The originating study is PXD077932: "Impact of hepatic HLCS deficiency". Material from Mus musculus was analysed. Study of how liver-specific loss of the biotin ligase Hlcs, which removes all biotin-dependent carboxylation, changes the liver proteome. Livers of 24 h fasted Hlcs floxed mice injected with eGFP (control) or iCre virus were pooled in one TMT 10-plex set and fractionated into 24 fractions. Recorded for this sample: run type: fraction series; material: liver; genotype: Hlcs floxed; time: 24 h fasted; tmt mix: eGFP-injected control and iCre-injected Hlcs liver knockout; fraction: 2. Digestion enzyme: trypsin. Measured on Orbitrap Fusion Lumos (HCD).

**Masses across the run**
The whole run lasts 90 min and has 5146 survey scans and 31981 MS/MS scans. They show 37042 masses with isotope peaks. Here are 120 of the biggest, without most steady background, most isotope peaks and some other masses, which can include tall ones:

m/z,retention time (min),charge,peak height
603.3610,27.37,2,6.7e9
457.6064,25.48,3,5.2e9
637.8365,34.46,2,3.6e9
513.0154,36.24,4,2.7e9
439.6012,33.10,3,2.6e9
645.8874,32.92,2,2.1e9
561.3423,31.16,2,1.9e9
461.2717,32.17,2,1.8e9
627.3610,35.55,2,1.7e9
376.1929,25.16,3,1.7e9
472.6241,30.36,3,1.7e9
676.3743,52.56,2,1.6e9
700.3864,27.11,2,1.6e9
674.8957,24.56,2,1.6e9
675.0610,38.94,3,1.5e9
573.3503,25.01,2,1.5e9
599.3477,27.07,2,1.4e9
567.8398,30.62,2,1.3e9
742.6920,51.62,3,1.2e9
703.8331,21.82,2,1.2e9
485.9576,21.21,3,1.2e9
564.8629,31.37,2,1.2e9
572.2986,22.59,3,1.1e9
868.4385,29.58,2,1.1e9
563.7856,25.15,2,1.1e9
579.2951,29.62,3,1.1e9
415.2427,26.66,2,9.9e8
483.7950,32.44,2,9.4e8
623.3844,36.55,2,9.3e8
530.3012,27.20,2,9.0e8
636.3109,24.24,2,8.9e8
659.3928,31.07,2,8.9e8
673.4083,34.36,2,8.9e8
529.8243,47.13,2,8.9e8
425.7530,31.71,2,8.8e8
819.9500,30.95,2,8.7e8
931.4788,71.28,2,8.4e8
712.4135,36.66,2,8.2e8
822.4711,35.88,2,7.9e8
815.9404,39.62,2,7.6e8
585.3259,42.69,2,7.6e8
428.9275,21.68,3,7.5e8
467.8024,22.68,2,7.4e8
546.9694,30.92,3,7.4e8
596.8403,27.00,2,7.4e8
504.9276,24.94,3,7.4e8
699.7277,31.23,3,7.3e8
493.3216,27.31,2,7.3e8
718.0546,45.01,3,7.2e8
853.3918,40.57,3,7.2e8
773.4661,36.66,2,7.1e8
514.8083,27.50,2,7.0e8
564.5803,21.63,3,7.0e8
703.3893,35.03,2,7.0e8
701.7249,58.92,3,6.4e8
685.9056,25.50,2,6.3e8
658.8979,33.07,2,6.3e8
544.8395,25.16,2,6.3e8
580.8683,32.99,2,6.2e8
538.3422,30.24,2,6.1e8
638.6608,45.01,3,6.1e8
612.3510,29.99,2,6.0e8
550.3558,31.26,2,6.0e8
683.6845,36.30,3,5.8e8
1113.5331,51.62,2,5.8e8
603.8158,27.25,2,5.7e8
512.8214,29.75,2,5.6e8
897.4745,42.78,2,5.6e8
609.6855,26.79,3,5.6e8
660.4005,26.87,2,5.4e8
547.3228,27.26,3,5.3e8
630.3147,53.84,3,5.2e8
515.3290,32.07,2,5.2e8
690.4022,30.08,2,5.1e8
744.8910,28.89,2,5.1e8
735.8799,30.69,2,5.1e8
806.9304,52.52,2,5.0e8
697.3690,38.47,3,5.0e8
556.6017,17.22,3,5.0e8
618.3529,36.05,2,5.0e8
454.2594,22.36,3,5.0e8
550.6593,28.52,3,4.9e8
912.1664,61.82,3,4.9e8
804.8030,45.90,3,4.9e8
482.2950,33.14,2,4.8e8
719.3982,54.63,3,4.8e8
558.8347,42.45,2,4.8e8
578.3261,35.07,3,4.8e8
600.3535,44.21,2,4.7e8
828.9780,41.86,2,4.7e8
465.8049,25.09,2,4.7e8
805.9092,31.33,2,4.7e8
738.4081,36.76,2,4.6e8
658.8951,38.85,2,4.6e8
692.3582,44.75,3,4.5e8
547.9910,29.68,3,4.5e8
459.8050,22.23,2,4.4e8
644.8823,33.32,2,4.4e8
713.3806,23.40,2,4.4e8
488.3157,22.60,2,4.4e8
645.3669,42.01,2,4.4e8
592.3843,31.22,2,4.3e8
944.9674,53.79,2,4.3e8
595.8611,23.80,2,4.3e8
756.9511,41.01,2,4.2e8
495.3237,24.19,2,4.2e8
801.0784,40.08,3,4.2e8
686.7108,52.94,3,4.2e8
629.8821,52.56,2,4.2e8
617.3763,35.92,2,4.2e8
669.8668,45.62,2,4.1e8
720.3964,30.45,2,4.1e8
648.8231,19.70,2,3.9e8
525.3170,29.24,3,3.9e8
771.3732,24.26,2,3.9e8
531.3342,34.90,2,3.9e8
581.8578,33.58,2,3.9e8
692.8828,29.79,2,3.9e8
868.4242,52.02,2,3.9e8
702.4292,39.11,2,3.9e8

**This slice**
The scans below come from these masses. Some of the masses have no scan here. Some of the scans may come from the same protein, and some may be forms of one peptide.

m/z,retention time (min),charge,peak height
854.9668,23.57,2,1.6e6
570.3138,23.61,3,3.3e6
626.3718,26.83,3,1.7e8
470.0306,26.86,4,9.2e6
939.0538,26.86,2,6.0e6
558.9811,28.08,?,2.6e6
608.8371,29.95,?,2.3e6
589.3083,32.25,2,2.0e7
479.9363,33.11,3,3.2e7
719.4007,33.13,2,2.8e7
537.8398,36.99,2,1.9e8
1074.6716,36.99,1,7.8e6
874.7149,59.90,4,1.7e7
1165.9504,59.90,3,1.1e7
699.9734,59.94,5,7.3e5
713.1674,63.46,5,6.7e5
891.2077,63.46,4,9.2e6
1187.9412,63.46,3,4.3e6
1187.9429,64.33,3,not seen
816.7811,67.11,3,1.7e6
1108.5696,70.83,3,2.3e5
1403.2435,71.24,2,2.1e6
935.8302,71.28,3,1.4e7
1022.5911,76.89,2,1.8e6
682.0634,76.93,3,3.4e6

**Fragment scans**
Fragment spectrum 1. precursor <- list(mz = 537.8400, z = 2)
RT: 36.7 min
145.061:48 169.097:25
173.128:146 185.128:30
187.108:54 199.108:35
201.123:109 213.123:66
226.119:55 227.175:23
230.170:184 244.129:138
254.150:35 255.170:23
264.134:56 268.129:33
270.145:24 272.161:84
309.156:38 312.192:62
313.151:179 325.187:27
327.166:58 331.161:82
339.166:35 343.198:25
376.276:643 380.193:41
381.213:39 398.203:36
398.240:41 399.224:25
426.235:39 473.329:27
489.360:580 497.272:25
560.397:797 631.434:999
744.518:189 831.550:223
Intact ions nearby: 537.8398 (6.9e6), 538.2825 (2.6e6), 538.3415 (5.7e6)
Best candidate: SGVSLAALK(tmt)
Probability correct: 99%
Protein: Histone H1.2 (H1-2, P15864) (or a close relative)
Peak identities:
- 631.43: y4
- 560.40: y3
- 376.28: y1
- 489.36: y2
- 831.55: y6
- 744.52: y5
- 230.17: whole tag
- 313.15: b4-H2O
- 173.13: int(SL-CO)
- 244.13: b3
- 201.12: int(SL)
- 272.16: int(SLA)
- 331.16: b4
- 226.12: b3-H2O
- 187.11: int(VS)
- 145.06: b2
- 426.24: b5-H2O
- 254.15: int(SLA-H2O)
- 185.13: int(LA)
- 343.20: int(SLAA)
- 497.27: b6-H2O
- 169.10: int(VS-H2O)

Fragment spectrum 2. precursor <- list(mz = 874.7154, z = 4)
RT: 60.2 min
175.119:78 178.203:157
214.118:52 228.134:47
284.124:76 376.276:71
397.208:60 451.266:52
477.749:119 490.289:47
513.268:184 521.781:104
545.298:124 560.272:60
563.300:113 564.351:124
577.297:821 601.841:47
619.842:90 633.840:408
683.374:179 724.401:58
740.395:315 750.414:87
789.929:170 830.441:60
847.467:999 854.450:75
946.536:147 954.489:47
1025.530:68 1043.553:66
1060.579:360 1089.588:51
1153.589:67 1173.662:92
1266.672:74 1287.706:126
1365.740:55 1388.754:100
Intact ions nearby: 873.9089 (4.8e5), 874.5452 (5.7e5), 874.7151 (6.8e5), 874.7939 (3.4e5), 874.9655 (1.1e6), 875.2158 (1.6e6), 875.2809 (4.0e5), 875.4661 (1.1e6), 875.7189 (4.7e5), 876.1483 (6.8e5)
Best candidate: (tmt)-IM(ox)PHTEAQIVNVETGELTNLNVPGELYIR
Probability correct: 99%
Protein: Medium-chain acyl-CoA ligase ACSF2, mitochondrial (Acsf2, Q8VCW8)
Peak identities:
- 847.47: y7
- 577.30: b8++
- 633.84: b9++
- 1060.58: y9
- 740.40: b11++
- 513.27: b7++
- 683.37: b10++
- 789.93: b12++
- 946.54: y8
- 1287.71: y11
- 564.35: y4
- 477.75: b6++
- 1388.75: y12
- 1173.66: y10
- 750.41: y6
- 175.12: y1
- 284.12: int(PGE)
- 854.45: b13++
- 1266.67: b9
- 1025.53: b7
- 1153.59: b8
- 1043.55: y9-NH3
- 560.27: int(PGELY)
- 830.44: y7-NH3
- 397.21: int(PGEL)
- 724.40: b4
- 1365.74: b10
- 451.27: y3
- 214.12: int(VN)
- 1089.59: b8-CH4SO
- 490.29: b2
- 228.13: int(NL)
- 954.49: b6

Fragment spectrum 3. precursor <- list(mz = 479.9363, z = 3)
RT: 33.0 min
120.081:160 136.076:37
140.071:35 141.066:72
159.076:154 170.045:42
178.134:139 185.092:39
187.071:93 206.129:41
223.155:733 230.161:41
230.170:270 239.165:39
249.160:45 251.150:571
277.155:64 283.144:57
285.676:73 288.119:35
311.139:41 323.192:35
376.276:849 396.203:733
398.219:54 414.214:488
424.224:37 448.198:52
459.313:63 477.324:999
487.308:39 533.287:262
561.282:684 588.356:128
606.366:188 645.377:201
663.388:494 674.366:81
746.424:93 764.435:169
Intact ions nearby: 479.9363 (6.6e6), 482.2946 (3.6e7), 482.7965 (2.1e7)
Best candidate: HIYFITGETK(tmt)
Probability correct: 99%
Protein: Heat shock protein HSP 90-alpha (Hsp90aa1, P07901)
Peak identities:
- 477.32: y2
- 376.28: y1
- 223.16: a2
- 396.20: b3-H2O
- 561.28: b4
- 251.15: b2
- 663.39: y4
- 414.21: b3
- 230.17: whole tag
- 533.29: a4
- 645.38: y4-H2O
- 606.37: y3
- 764.44: y5
- 120.08: Imm-F
- 159.08: int(TG)
- 588.36: y3-H2O
- 746.42: y5-H2O
- 187.07: int(GE)
- 674.37: b5
- 141.07: int(TG-H2O)
- 277.16: int(IY)
- 459.31: y2-H2O
- 283.14: int(YF-CO)
- 249.16: int(IY-CO)
- 311.14: int(YF)
- 230.16: y2-H2O++
- 239.17: y2++
- 136.08: Imm-Y
- 424.22: int(IYF)
- 323.19: y4-H2O++
- 288.12: int(TGE)

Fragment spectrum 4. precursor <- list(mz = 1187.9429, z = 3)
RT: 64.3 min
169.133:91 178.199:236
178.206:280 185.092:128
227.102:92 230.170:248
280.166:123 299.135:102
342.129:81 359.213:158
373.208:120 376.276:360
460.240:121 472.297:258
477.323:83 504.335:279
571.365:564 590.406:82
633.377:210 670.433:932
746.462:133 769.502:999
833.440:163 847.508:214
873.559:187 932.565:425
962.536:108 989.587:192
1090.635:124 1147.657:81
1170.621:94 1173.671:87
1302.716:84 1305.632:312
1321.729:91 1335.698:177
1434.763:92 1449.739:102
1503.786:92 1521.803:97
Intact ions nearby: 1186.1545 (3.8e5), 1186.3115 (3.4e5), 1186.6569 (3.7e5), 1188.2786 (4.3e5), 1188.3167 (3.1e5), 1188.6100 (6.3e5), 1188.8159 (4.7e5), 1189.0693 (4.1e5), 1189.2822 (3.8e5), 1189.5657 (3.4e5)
Best candidate: (tmt)-ELVVVYGTTENSPVTFM(ox)NFPEDTLEQK(tmt)
Probability correct: 99%
Protein: Medium-chain acyl-CoA ligase ACSF2, mitochondrial (Acsf2, Q8VCW8)
Peak identities:
- 769.50: b5
- 670.43: b4
- 571.37: b3
- 932.57: b6
- 376.28: y1
- 504.34: y2
- 472.30: b2
- 230.17: whole tag
- 847.51: y5
- 633.38: y3
- 989.59: b7
- 1335.70: y9
- 359.21: b1
- 746.46: y4
- 185.09: int(SP)
- 1090.64: b8
- 962.54: y6
- 299.14: int(NSP)
- 1449.74: y10
- 1521.80: b12
- 1170.62: y8-H2O
- 1434.76: b11
- 227.10: int(PE)
- 1503.79: b12-H2O
- 1173.67: b9-H2O
- 1302.72: b10-H2O
- 342.13: int(PED)

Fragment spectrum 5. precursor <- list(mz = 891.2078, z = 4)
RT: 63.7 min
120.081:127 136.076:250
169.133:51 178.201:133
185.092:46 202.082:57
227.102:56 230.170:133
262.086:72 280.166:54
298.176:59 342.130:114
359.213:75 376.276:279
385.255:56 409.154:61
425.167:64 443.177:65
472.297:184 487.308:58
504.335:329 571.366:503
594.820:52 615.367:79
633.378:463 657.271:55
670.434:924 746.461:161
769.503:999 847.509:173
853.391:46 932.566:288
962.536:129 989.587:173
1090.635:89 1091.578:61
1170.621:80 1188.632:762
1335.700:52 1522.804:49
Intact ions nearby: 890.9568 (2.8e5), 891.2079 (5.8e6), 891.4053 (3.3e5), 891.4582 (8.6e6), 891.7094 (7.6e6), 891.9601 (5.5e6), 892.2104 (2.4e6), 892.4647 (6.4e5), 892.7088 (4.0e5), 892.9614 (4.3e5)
The same neutral mass as scan 4, in a different charge state. Recurring here: scan 4's b8, y1, y2, y3, y4, y5, y6 and y9.
Best candidate: (tmt)-ELVVVYGTTENSPVTFM(ox)NFPEDTLEQK(tmt)
Probability correct: 99%
Protein: Medium-chain acyl-CoA ligase ACSF2, mitochondrial (Acsf2, Q8VCW8)
Peak identities:
- 769.50: b5
- 670.43: b4
- 1188.63: y8
- 571.37: b3
- 633.38: y3
- 504.34: y2
- 932.57: b6
- 376.28: y1
- 136.08: Imm-Y
- 472.30: b2
- 989.59: b7
- 847.51: y5
- 746.46: y4
- 230.17: whole tag
- 962.54: y6
- 120.08: Imm-F
- 342.13: int(PED)
- 1090.64: b8
- 1170.62: y8-H2O
- 615.37: y3-H2O
- 359.21: b1
- 262.09: int(M(ox)N)
- 443.18: int(PEDT)
- 1091.58: y7
- 409.15: int(FM(ox)N)
- 298.18: int(PVT)
- 487.31: y2-NH3
- 202.08: int(NS)
- 227.10: int(PE)
- 280.17: int(PVT-H2O)
- 1335.70: y9
- 594.82: y8++
- 185.09: int(SP)

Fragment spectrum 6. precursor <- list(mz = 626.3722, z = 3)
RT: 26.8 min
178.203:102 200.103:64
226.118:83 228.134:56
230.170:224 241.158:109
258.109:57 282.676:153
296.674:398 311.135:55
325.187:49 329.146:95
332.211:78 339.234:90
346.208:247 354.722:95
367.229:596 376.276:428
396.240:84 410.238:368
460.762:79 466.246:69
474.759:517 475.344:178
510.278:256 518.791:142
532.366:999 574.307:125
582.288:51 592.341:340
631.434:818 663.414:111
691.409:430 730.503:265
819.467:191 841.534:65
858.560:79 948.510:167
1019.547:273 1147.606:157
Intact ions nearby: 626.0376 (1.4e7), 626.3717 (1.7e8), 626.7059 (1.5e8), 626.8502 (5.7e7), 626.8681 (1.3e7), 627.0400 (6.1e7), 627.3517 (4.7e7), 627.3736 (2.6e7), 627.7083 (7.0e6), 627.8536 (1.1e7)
Best candidate: (tmt)-HPQVQEAQVVGVK(tmt)
Probability correct: 99%
Protein: Medium-chain acyl-CoA ligase ACSF2, mitochondrial (Acsf2, Q8VCW8)
Peak identities:
- 532.37: y3
- 631.43: y4
- 367.23: b1
- 474.76: b6++
- 691.41: b4
- 376.28: y1
- 296.67: b3++
- 410.24: b5++
- 592.34: b3
- 1019.55: b7
- 730.50: y5
- 510.28: b7++
- 346.21: b4++
- 230.17: whole tag
- 819.47: b5
- 475.34: y2
- 948.51: b6
- 1147.61: b8
- 574.31: b8++
- 663.41: a4
- 329.15: int(QEA)
- 339.23: a1
- 226.12: int(PQ)
- 858.56: y6
- 466.25: b6-NH3++
- 841.53: y6-NH3
- 200.10: int(AQ)
- 258.11: int(QE)
- 228.13: int(QV)
- 311.14: int(QEA-H2O)
- 582.29: int(PQVQE)
- 325.19: int(PQV)

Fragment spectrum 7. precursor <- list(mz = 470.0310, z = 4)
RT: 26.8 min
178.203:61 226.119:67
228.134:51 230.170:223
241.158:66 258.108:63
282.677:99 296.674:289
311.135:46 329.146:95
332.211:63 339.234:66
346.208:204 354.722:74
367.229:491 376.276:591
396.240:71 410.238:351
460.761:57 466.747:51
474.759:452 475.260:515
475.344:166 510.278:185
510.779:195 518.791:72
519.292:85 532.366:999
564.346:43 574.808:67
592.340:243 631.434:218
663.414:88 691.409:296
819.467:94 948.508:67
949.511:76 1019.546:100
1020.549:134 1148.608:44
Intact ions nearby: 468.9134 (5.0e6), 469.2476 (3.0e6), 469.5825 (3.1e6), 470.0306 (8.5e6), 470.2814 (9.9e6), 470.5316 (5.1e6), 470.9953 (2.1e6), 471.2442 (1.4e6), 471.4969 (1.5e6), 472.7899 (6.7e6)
Same neutral mass as scan 6, at another charge and at about the same time. Shared peaks include that scan's b6, b6++, b7, b7++, y1, y2, y3 and y4.
Best candidate: (tmt)-HPQVQEAQVVGVK(tmt)
Probability correct: 99%
Protein: Medium-chain acyl-CoA ligase ACSF2, mitochondrial (Acsf2, Q8VCW8)
Peak identities:
- 532.37: y3
- 376.28: y1
- 475.26: b6++ isotope
- 367.23: b1
- 474.76: b6++
- 410.24: b5++
- 691.41: b4
- 296.67: b3++
- 592.34: b3
- 230.17: whole tag
- 631.43: y4
- 346.21: b4++
- 510.78: b7++ isotope
- 510.28: b7++
- 475.34: y2
- 1019.55: b7
- 329.15: int(QEA)
- 819.47: b5
- 663.41: a4
- 949.51: b6 isotope
- 948.51: b6
- 226.12: int(PQ)
- 339.23: a1
- 258.11: int(QE)
- 228.13: int(QV)
- 311.14: int(QEA-H2O)
- 564.35: a3

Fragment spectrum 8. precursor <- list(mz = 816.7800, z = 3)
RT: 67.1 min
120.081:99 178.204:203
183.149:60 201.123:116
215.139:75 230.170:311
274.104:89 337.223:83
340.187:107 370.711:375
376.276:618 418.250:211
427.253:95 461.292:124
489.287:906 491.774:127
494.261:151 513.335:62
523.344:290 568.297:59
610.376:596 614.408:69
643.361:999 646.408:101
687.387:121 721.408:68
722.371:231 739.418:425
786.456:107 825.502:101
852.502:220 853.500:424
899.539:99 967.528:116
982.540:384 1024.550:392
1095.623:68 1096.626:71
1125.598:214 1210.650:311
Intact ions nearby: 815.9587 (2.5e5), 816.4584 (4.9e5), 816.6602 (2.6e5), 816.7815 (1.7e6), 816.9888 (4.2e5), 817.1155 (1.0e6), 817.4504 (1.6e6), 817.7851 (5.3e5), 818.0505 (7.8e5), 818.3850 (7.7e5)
Best candidate: (tmt)-STAPGPLELDLTGDLESFK(tmt)
Probability correct: 99%
Protein: Rho GDP-dissociation inhibitor 1 (Arhgdia, Q99PT1)
Peak identities:
- 643.36: b5
- 489.29: b3
- 376.28: y1
- 610.38: y3
- 739.42: y4
- 853.50: b7
- 1024.55: y7
- 982.54: b8
- 1210.65: b10
- 230.17: whole tag
- 523.34: y2
- 852.50: y5
- 1125.60: y8
- 418.25: b2
- 494.26: int(PGPLE)
- 461.29: a3
- 967.53: y6
- 340.19: int(PLE)
- 825.50: a7
- 120.08: Imm-F
- 274.10: int(TGD)
- 215.14: int(LT)
- 1096.63: b9 isotope
- 721.41: y4-H2O
- 1095.62: b9
- 568.30: int(PLELD)

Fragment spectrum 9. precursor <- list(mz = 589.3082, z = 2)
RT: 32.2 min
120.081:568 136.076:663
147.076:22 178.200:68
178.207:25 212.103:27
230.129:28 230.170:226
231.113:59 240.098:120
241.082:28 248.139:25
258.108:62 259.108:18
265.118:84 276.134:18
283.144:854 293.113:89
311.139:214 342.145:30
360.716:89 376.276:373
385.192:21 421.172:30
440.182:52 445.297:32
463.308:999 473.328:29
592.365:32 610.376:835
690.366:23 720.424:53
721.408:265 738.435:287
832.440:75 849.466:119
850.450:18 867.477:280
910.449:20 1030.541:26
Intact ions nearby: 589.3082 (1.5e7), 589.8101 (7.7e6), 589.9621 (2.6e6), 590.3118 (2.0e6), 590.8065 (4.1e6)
Best candidate: FYEQFSK(tmt)
Probability correct: 99%
Protein: Heat shock protein HSP 90-alpha (Hsp90aa1, P07901)
Peak identities:
- 463.31: y2
- 283.14: a2
- 610.38: y3
- 136.08: Imm-Y
- 120.08: Imm-F
- 376.28: y1
- 738.44: y4
- 867.48: y5
- 721.41: y4-NH3
- 230.17: whole tag
- 311.14: b2
- 240.10: int(EQ-H2O)
- 849.47: y5-H2O
- 293.11: int(YE)
- 360.72: y4-H2O++
- 265.12: int(YE-CO)
- 258.11: int(EQ)
- 720.42: y4-H2O
- 440.18: b3
- 445.30: y2-H2O
- 592.37: y3-H2O
- 421.17: int(YEQ)
- 1030.54: y6
- 248.14: int(QF-CO)
- 850.45: y5-NH3
- 276.13: int(QF)

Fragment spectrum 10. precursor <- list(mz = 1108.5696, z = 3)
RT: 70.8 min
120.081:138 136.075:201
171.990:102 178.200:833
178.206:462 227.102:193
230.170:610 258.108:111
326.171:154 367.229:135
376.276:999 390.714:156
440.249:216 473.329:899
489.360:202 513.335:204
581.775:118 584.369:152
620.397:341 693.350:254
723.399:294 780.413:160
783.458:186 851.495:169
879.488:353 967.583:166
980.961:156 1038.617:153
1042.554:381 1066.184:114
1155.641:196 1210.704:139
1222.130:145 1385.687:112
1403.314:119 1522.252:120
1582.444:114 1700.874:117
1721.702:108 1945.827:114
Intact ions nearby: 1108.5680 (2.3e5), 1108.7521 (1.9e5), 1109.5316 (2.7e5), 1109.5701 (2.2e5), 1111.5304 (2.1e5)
Best candidate: (tmt)-HLGADGVYLDDLTDMDPEVAALYFPK(tmt)
Probability correct: 99%
Protein: Phosphatidate phosphatase LPIN1 (Lpin1, Q91ZP3)
Peak identities:
- 376.28: y1
- 473.33: y2
- 230.17: whole tag
- 1042.55: b8
- 879.49: b7
- 620.40: y3
- 723.40: b5
- 693.35: b11++
- 440.25: b7++
- 136.08: Imm-Y
- 1155.64: b9
- 227.10: int(PE)
- 783.46: y4
- 851.50: a7
- 967.58: y6
- 780.41: b6
- 980.96: b16++
- 390.71: b6++
- 326.17: int(PEV)
- 1038.62: y7
- 120.08: Imm-F
- 367.23: b1
- 1385.69: b11

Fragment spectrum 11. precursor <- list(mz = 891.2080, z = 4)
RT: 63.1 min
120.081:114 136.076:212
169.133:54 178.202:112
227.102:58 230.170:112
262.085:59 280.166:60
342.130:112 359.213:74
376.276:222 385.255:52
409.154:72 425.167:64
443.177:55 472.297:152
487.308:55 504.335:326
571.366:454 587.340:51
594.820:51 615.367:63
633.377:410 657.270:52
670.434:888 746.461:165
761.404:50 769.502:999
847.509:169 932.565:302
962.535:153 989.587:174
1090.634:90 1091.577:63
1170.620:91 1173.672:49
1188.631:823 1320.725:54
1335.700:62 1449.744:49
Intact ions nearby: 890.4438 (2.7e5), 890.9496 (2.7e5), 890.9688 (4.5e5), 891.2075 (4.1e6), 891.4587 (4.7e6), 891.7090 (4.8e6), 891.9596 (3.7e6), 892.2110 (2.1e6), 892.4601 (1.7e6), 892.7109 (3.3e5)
The same precursor as scan 5. Recurring here: that scan's y3, y4, y5, y6, y7, y8, y8++ and y9.
Best candidate: (tmt)-ELVVVYGTTENSPVTFM(ox)NFPEDTLEQK(tmt)
Probability correct: 99%
Protein: Medium-chain acyl-CoA ligase ACSF2, mitochondrial (Acsf2, Q8VCW8)
Peak identities:
- 769.50: b5
- 670.43: b4
- 1188.63: y8
- 571.37: b3
- 633.38: y3
- 504.34: y2
- 932.57: b6
- 376.28: y1
- 136.08: Imm-Y
- 989.59: b7
- 847.51: y5
- 746.46: y4
- 962.54: y6
- 472.30: b2
- 120.08: Imm-F
- 342.13: int(PED)
- 230.17: whole tag
- 1170.62: y8-H2O
- 1090.63: b8
- 359.21: b1
- 409.15: int(FM(ox)N)
- 1091.58: y7
- 615.37: y3-H2O
- 1335.70: y9
- 262.09: int(M(ox)N)
- 227.10: int(PE)
- 443.18: int(PEDT)
- 487.31: y2-NH3
- 1320.73: b10
- 594.82: y8++
- 1449.74: y10
- 1173.67: b9-H2O

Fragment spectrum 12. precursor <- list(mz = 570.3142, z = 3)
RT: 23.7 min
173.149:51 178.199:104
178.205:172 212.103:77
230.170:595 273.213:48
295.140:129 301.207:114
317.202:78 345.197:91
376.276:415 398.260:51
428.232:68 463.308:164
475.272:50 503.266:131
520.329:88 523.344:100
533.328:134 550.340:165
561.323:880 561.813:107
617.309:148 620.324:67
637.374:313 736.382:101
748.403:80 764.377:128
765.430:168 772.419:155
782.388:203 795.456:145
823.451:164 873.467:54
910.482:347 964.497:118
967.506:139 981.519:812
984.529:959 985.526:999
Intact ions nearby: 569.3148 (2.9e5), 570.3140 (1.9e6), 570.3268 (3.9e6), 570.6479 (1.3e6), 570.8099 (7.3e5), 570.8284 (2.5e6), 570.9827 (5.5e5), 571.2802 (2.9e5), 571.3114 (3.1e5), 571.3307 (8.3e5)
Best candidate: (tmt)-APYPNTAQSSSK(tmt)
Probability correct: 99%
Protein: Phosphatidate phosphatase LPIN1 (Lpin1, Q91ZP3)
Peak identities:
- 561.32: b3
- 230.17: whole tag
- 376.28: y1
- 637.37: y4
- 765.43: y5
- 550.34: y3
- 463.31: y2
- 772.42: b5
- 533.33: a3
- 301.21: b1
- 748.40: y5-NH3
- 873.47: b6
- 398.26: b2
- 273.21: a1

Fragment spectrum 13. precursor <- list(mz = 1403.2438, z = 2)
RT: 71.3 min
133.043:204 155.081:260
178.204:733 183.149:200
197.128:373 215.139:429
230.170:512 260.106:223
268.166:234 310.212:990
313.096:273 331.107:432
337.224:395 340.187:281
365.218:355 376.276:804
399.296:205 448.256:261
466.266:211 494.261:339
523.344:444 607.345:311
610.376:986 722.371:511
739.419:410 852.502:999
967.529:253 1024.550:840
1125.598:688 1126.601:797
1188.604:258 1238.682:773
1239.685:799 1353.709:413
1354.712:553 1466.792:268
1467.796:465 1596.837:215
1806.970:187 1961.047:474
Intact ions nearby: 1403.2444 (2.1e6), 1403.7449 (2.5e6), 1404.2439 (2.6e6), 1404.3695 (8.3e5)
Relative to scan 8, this peptide measures about 357.15 Da heavier. Shared peaks include scan 8's y1, y2, y3, y4, y5, y6, y7 and y8.
Best candidate: LTLVC(cam)STAPGPLELDLTGDLESFK(tmt)
Probability correct: 99%
Protein: Rho GDP-dissociation inhibitor 1 (Arhgdia, Q99PT1)
Peak identities:
- 852.50: y5
- 310.21: b3-H2O
- 610.38: y3
- 1024.55: y7
- 376.28: y1
- 1239.69: y9 isotope
- 1126.60: y8 isotope
- 1238.68: y9
- 1125.60: y8
- 1354.71: y10 isotope
- 230.17: whole tag
- 1467.80: y11 isotope
- 523.34: y2
- 215.14: b2
- 1353.71: y10
- 739.42: y4
- 197.13: b2-H2O
- 365.22: int(PGPL)
- 494.26: int(PGPLE)
- 607.35: int(PGPLEL)
- 340.19: int(PLE)
- 1466.79: y11
- 155.08: int(PG)
- 967.53: y6
- 268.17: int(GPL)
- 260.11: int(VC(cam))
- 133.04: Imm-C(cam)

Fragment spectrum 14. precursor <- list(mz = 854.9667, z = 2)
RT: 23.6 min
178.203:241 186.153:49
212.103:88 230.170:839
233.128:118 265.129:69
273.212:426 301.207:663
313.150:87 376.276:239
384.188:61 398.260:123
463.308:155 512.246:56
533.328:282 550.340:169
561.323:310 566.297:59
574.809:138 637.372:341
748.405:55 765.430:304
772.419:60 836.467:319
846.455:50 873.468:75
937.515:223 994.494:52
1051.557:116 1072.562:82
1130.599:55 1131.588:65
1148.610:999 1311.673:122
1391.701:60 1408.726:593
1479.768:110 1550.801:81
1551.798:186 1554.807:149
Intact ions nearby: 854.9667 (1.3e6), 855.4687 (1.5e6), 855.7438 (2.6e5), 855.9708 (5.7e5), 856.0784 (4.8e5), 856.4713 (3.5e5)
Same neutral mass as scan 12, at another charge and at about the same time. Recurring here: that scan's b3, b5, b6, y1, y2, y3, y4 and y5.
Best candidate: (tmt)-APYPNTAQSSSK(tmt)
Probability correct: 99%
Protein: Phosphatidate phosphatase LPIN1 (Lpin1, Q91ZP3)
Peak identities:
- 1148.61: y9
- 230.17: whole tag
- 301.21: b1
- 1408.73: y11
- 273.21: a1
- 637.37: y4
- 836.47: y6
- 561.32: b3
- 765.43: y5
- 533.33: a3
- 376.28: y1
- 937.52: y7
- 550.34: y3
- 463.31: y2
- 574.81: y9++
- 398.26: b2
- 1311.67: y10
- 1051.56: y8
- 212.10: int(PN)
- 313.15: int(PNT)
- 1072.56: b8
- 873.47: b6
- 1131.59: y9-NH3
- 384.19: int(PNTA)
- 1391.70: y11-NH3
- 772.42: b5
- 566.30: y9-NH3++
- 512.25: int(PNTAQ)
- 748.41: y5-NH3
- 1130.60: y9-H2O
- 846.46: prec-NH3++

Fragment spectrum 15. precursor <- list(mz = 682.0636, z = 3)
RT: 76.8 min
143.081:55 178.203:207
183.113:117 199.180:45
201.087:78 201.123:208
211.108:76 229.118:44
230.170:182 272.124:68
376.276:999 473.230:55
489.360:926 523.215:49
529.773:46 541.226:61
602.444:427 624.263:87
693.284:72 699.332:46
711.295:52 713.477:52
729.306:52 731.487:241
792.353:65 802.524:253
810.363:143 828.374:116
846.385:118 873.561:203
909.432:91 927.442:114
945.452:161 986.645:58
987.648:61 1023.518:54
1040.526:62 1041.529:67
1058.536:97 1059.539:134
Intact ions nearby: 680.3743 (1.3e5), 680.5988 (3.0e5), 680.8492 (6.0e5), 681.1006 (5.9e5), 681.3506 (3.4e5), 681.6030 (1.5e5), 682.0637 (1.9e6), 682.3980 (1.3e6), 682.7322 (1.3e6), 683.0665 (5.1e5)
Best candidate: EVGDGTTSVVIIAAELLK(tmt)
Probability correct: 99%
Protein: T-complex protein 1 subunit alpha (Tcp1, P11983)
Peak identities:
- 376.28: y1
- 489.36: y2
- 602.44: y3
- 802.52: y5
- 731.49: y4
- 201.12: a2
- 873.56: y6
- 230.17: whole tag
- 945.45: b10
- 846.39: b9
- 828.37: b9-H2O
- 927.44: b10-H2O
- 1058.54: b11
- 201.09: int(AE)
- 211.11: b2-H2O
- 272.12: int(VGD)
- 1041.53: b11-H2O isotope
- 1040.53: b11-H2O
- 541.23: b6-H2O
- 987.65: y7 isotope
- 986.65: y7
- 143.08: int(AA)
- 713.48: y4-H2O
- 729.31: b8-H2O
- 229.12: b2

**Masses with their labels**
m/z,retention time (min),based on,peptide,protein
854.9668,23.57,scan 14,(tmt)-APYPNTAQSSSK(tmt),Lpin1
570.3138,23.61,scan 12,(tmt)-APYPNTAQSSSK(tmt),Lpin1
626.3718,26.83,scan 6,(tmt)-HPQVQEAQVVGVK(tmt),Acsf2
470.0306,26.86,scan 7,(tmt)-HPQVQEAQVVGVK(tmt),Acsf2
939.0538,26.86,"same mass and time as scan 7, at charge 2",(tmt)-HPQVQEAQVVGVK(tmt),Acsf2
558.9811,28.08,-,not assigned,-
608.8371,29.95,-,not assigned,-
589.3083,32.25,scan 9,FYEQFSK(tmt),Hsp90aa1
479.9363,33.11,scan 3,HIYFITGETK(tmt),Hsp90aa1
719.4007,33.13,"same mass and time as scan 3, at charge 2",HIYFITGETK(tmt),Hsp90aa1
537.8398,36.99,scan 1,SGVSLAALK(tmt),H1-2 (or a close relative)
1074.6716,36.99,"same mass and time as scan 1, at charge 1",SGVSLAALK(tmt),H1-2 (or a close relative)
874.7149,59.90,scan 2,(tmt)-IM(ox)PHTEAQIVNVETGELTNLNVPGELYIR,Acsf2
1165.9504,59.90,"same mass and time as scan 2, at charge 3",(tmt)-IM(ox)PHTEAQIVNVETGELTNLNVPGELYIR,Acsf2
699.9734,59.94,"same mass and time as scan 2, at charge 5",(tmt)-IM(ox)PHTEAQIVNVETGELTNLNVPGELYIR,Acsf2
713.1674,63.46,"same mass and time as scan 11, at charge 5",(tmt)-ELVVVYGTTENSPVTFM(ox)NFPEDTLEQK(tmt),Acsf2
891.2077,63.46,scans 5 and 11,(tmt)-ELVVVYGTTENSPVTFM(ox)NFPEDTLEQK(tmt),Acsf2
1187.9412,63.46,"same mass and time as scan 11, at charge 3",(tmt)-ELVVVYGTTENSPVTFM(ox)NFPEDTLEQK(tmt),Acsf2
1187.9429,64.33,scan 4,(tmt)-ELVVVYGTTENSPVTFM(ox)NFPEDTLEQK(tmt),Acsf2
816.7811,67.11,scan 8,(tmt)-STAPGPLELDLTGDLESFK(tmt),Arhgdia
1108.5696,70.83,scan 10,(tmt)-HLGADGVYLDDLTDMDPEVAALYFPK(tmt),Lpin1
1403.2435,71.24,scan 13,LTLVC(cam)STAPGPLELDLTGDLESFK(tmt),Arhgdia
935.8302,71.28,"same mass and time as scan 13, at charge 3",LTLVC(cam)STAPGPLELDLTGDLESFK(tmt),Arhgdia
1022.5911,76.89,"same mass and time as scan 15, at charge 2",EVGDGTTSVVIIAAELLK(tmt),Tcp1
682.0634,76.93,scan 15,EVGDGTTSVVIIAAELLK(tmt),Tcp1

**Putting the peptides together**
- Scans 2, 4, 5, 6, 7 and 11: 3 peptides of Medium-chain acyl-CoA ligase ACSF2, mitochondrial (Acsf2, Q8VCW8). These scans cover residues 403-429, 436-464 and 532-544 of its 615 residues.
- Scans 3 and 9: 2 peptides of Heat shock protein HSP 90-alpha (Hsp90aa1, P07901). These scans cover residues 438-444 and 491-500 of its 733 residues.
- Scans 8 and 13: 2 peptides of Rho GDP-dissociation inhibitor 1 (Arhgdia, Q99PT1). These scans cover residues 75-98 of its 204 residues.
- Scans 10, 12 and 14: 2 peptides of Phosphatidate phosphatase LPIN1 (Lpin1, Q91ZP3). These scans cover residues 400-411 and 425-450 of its 924 residues.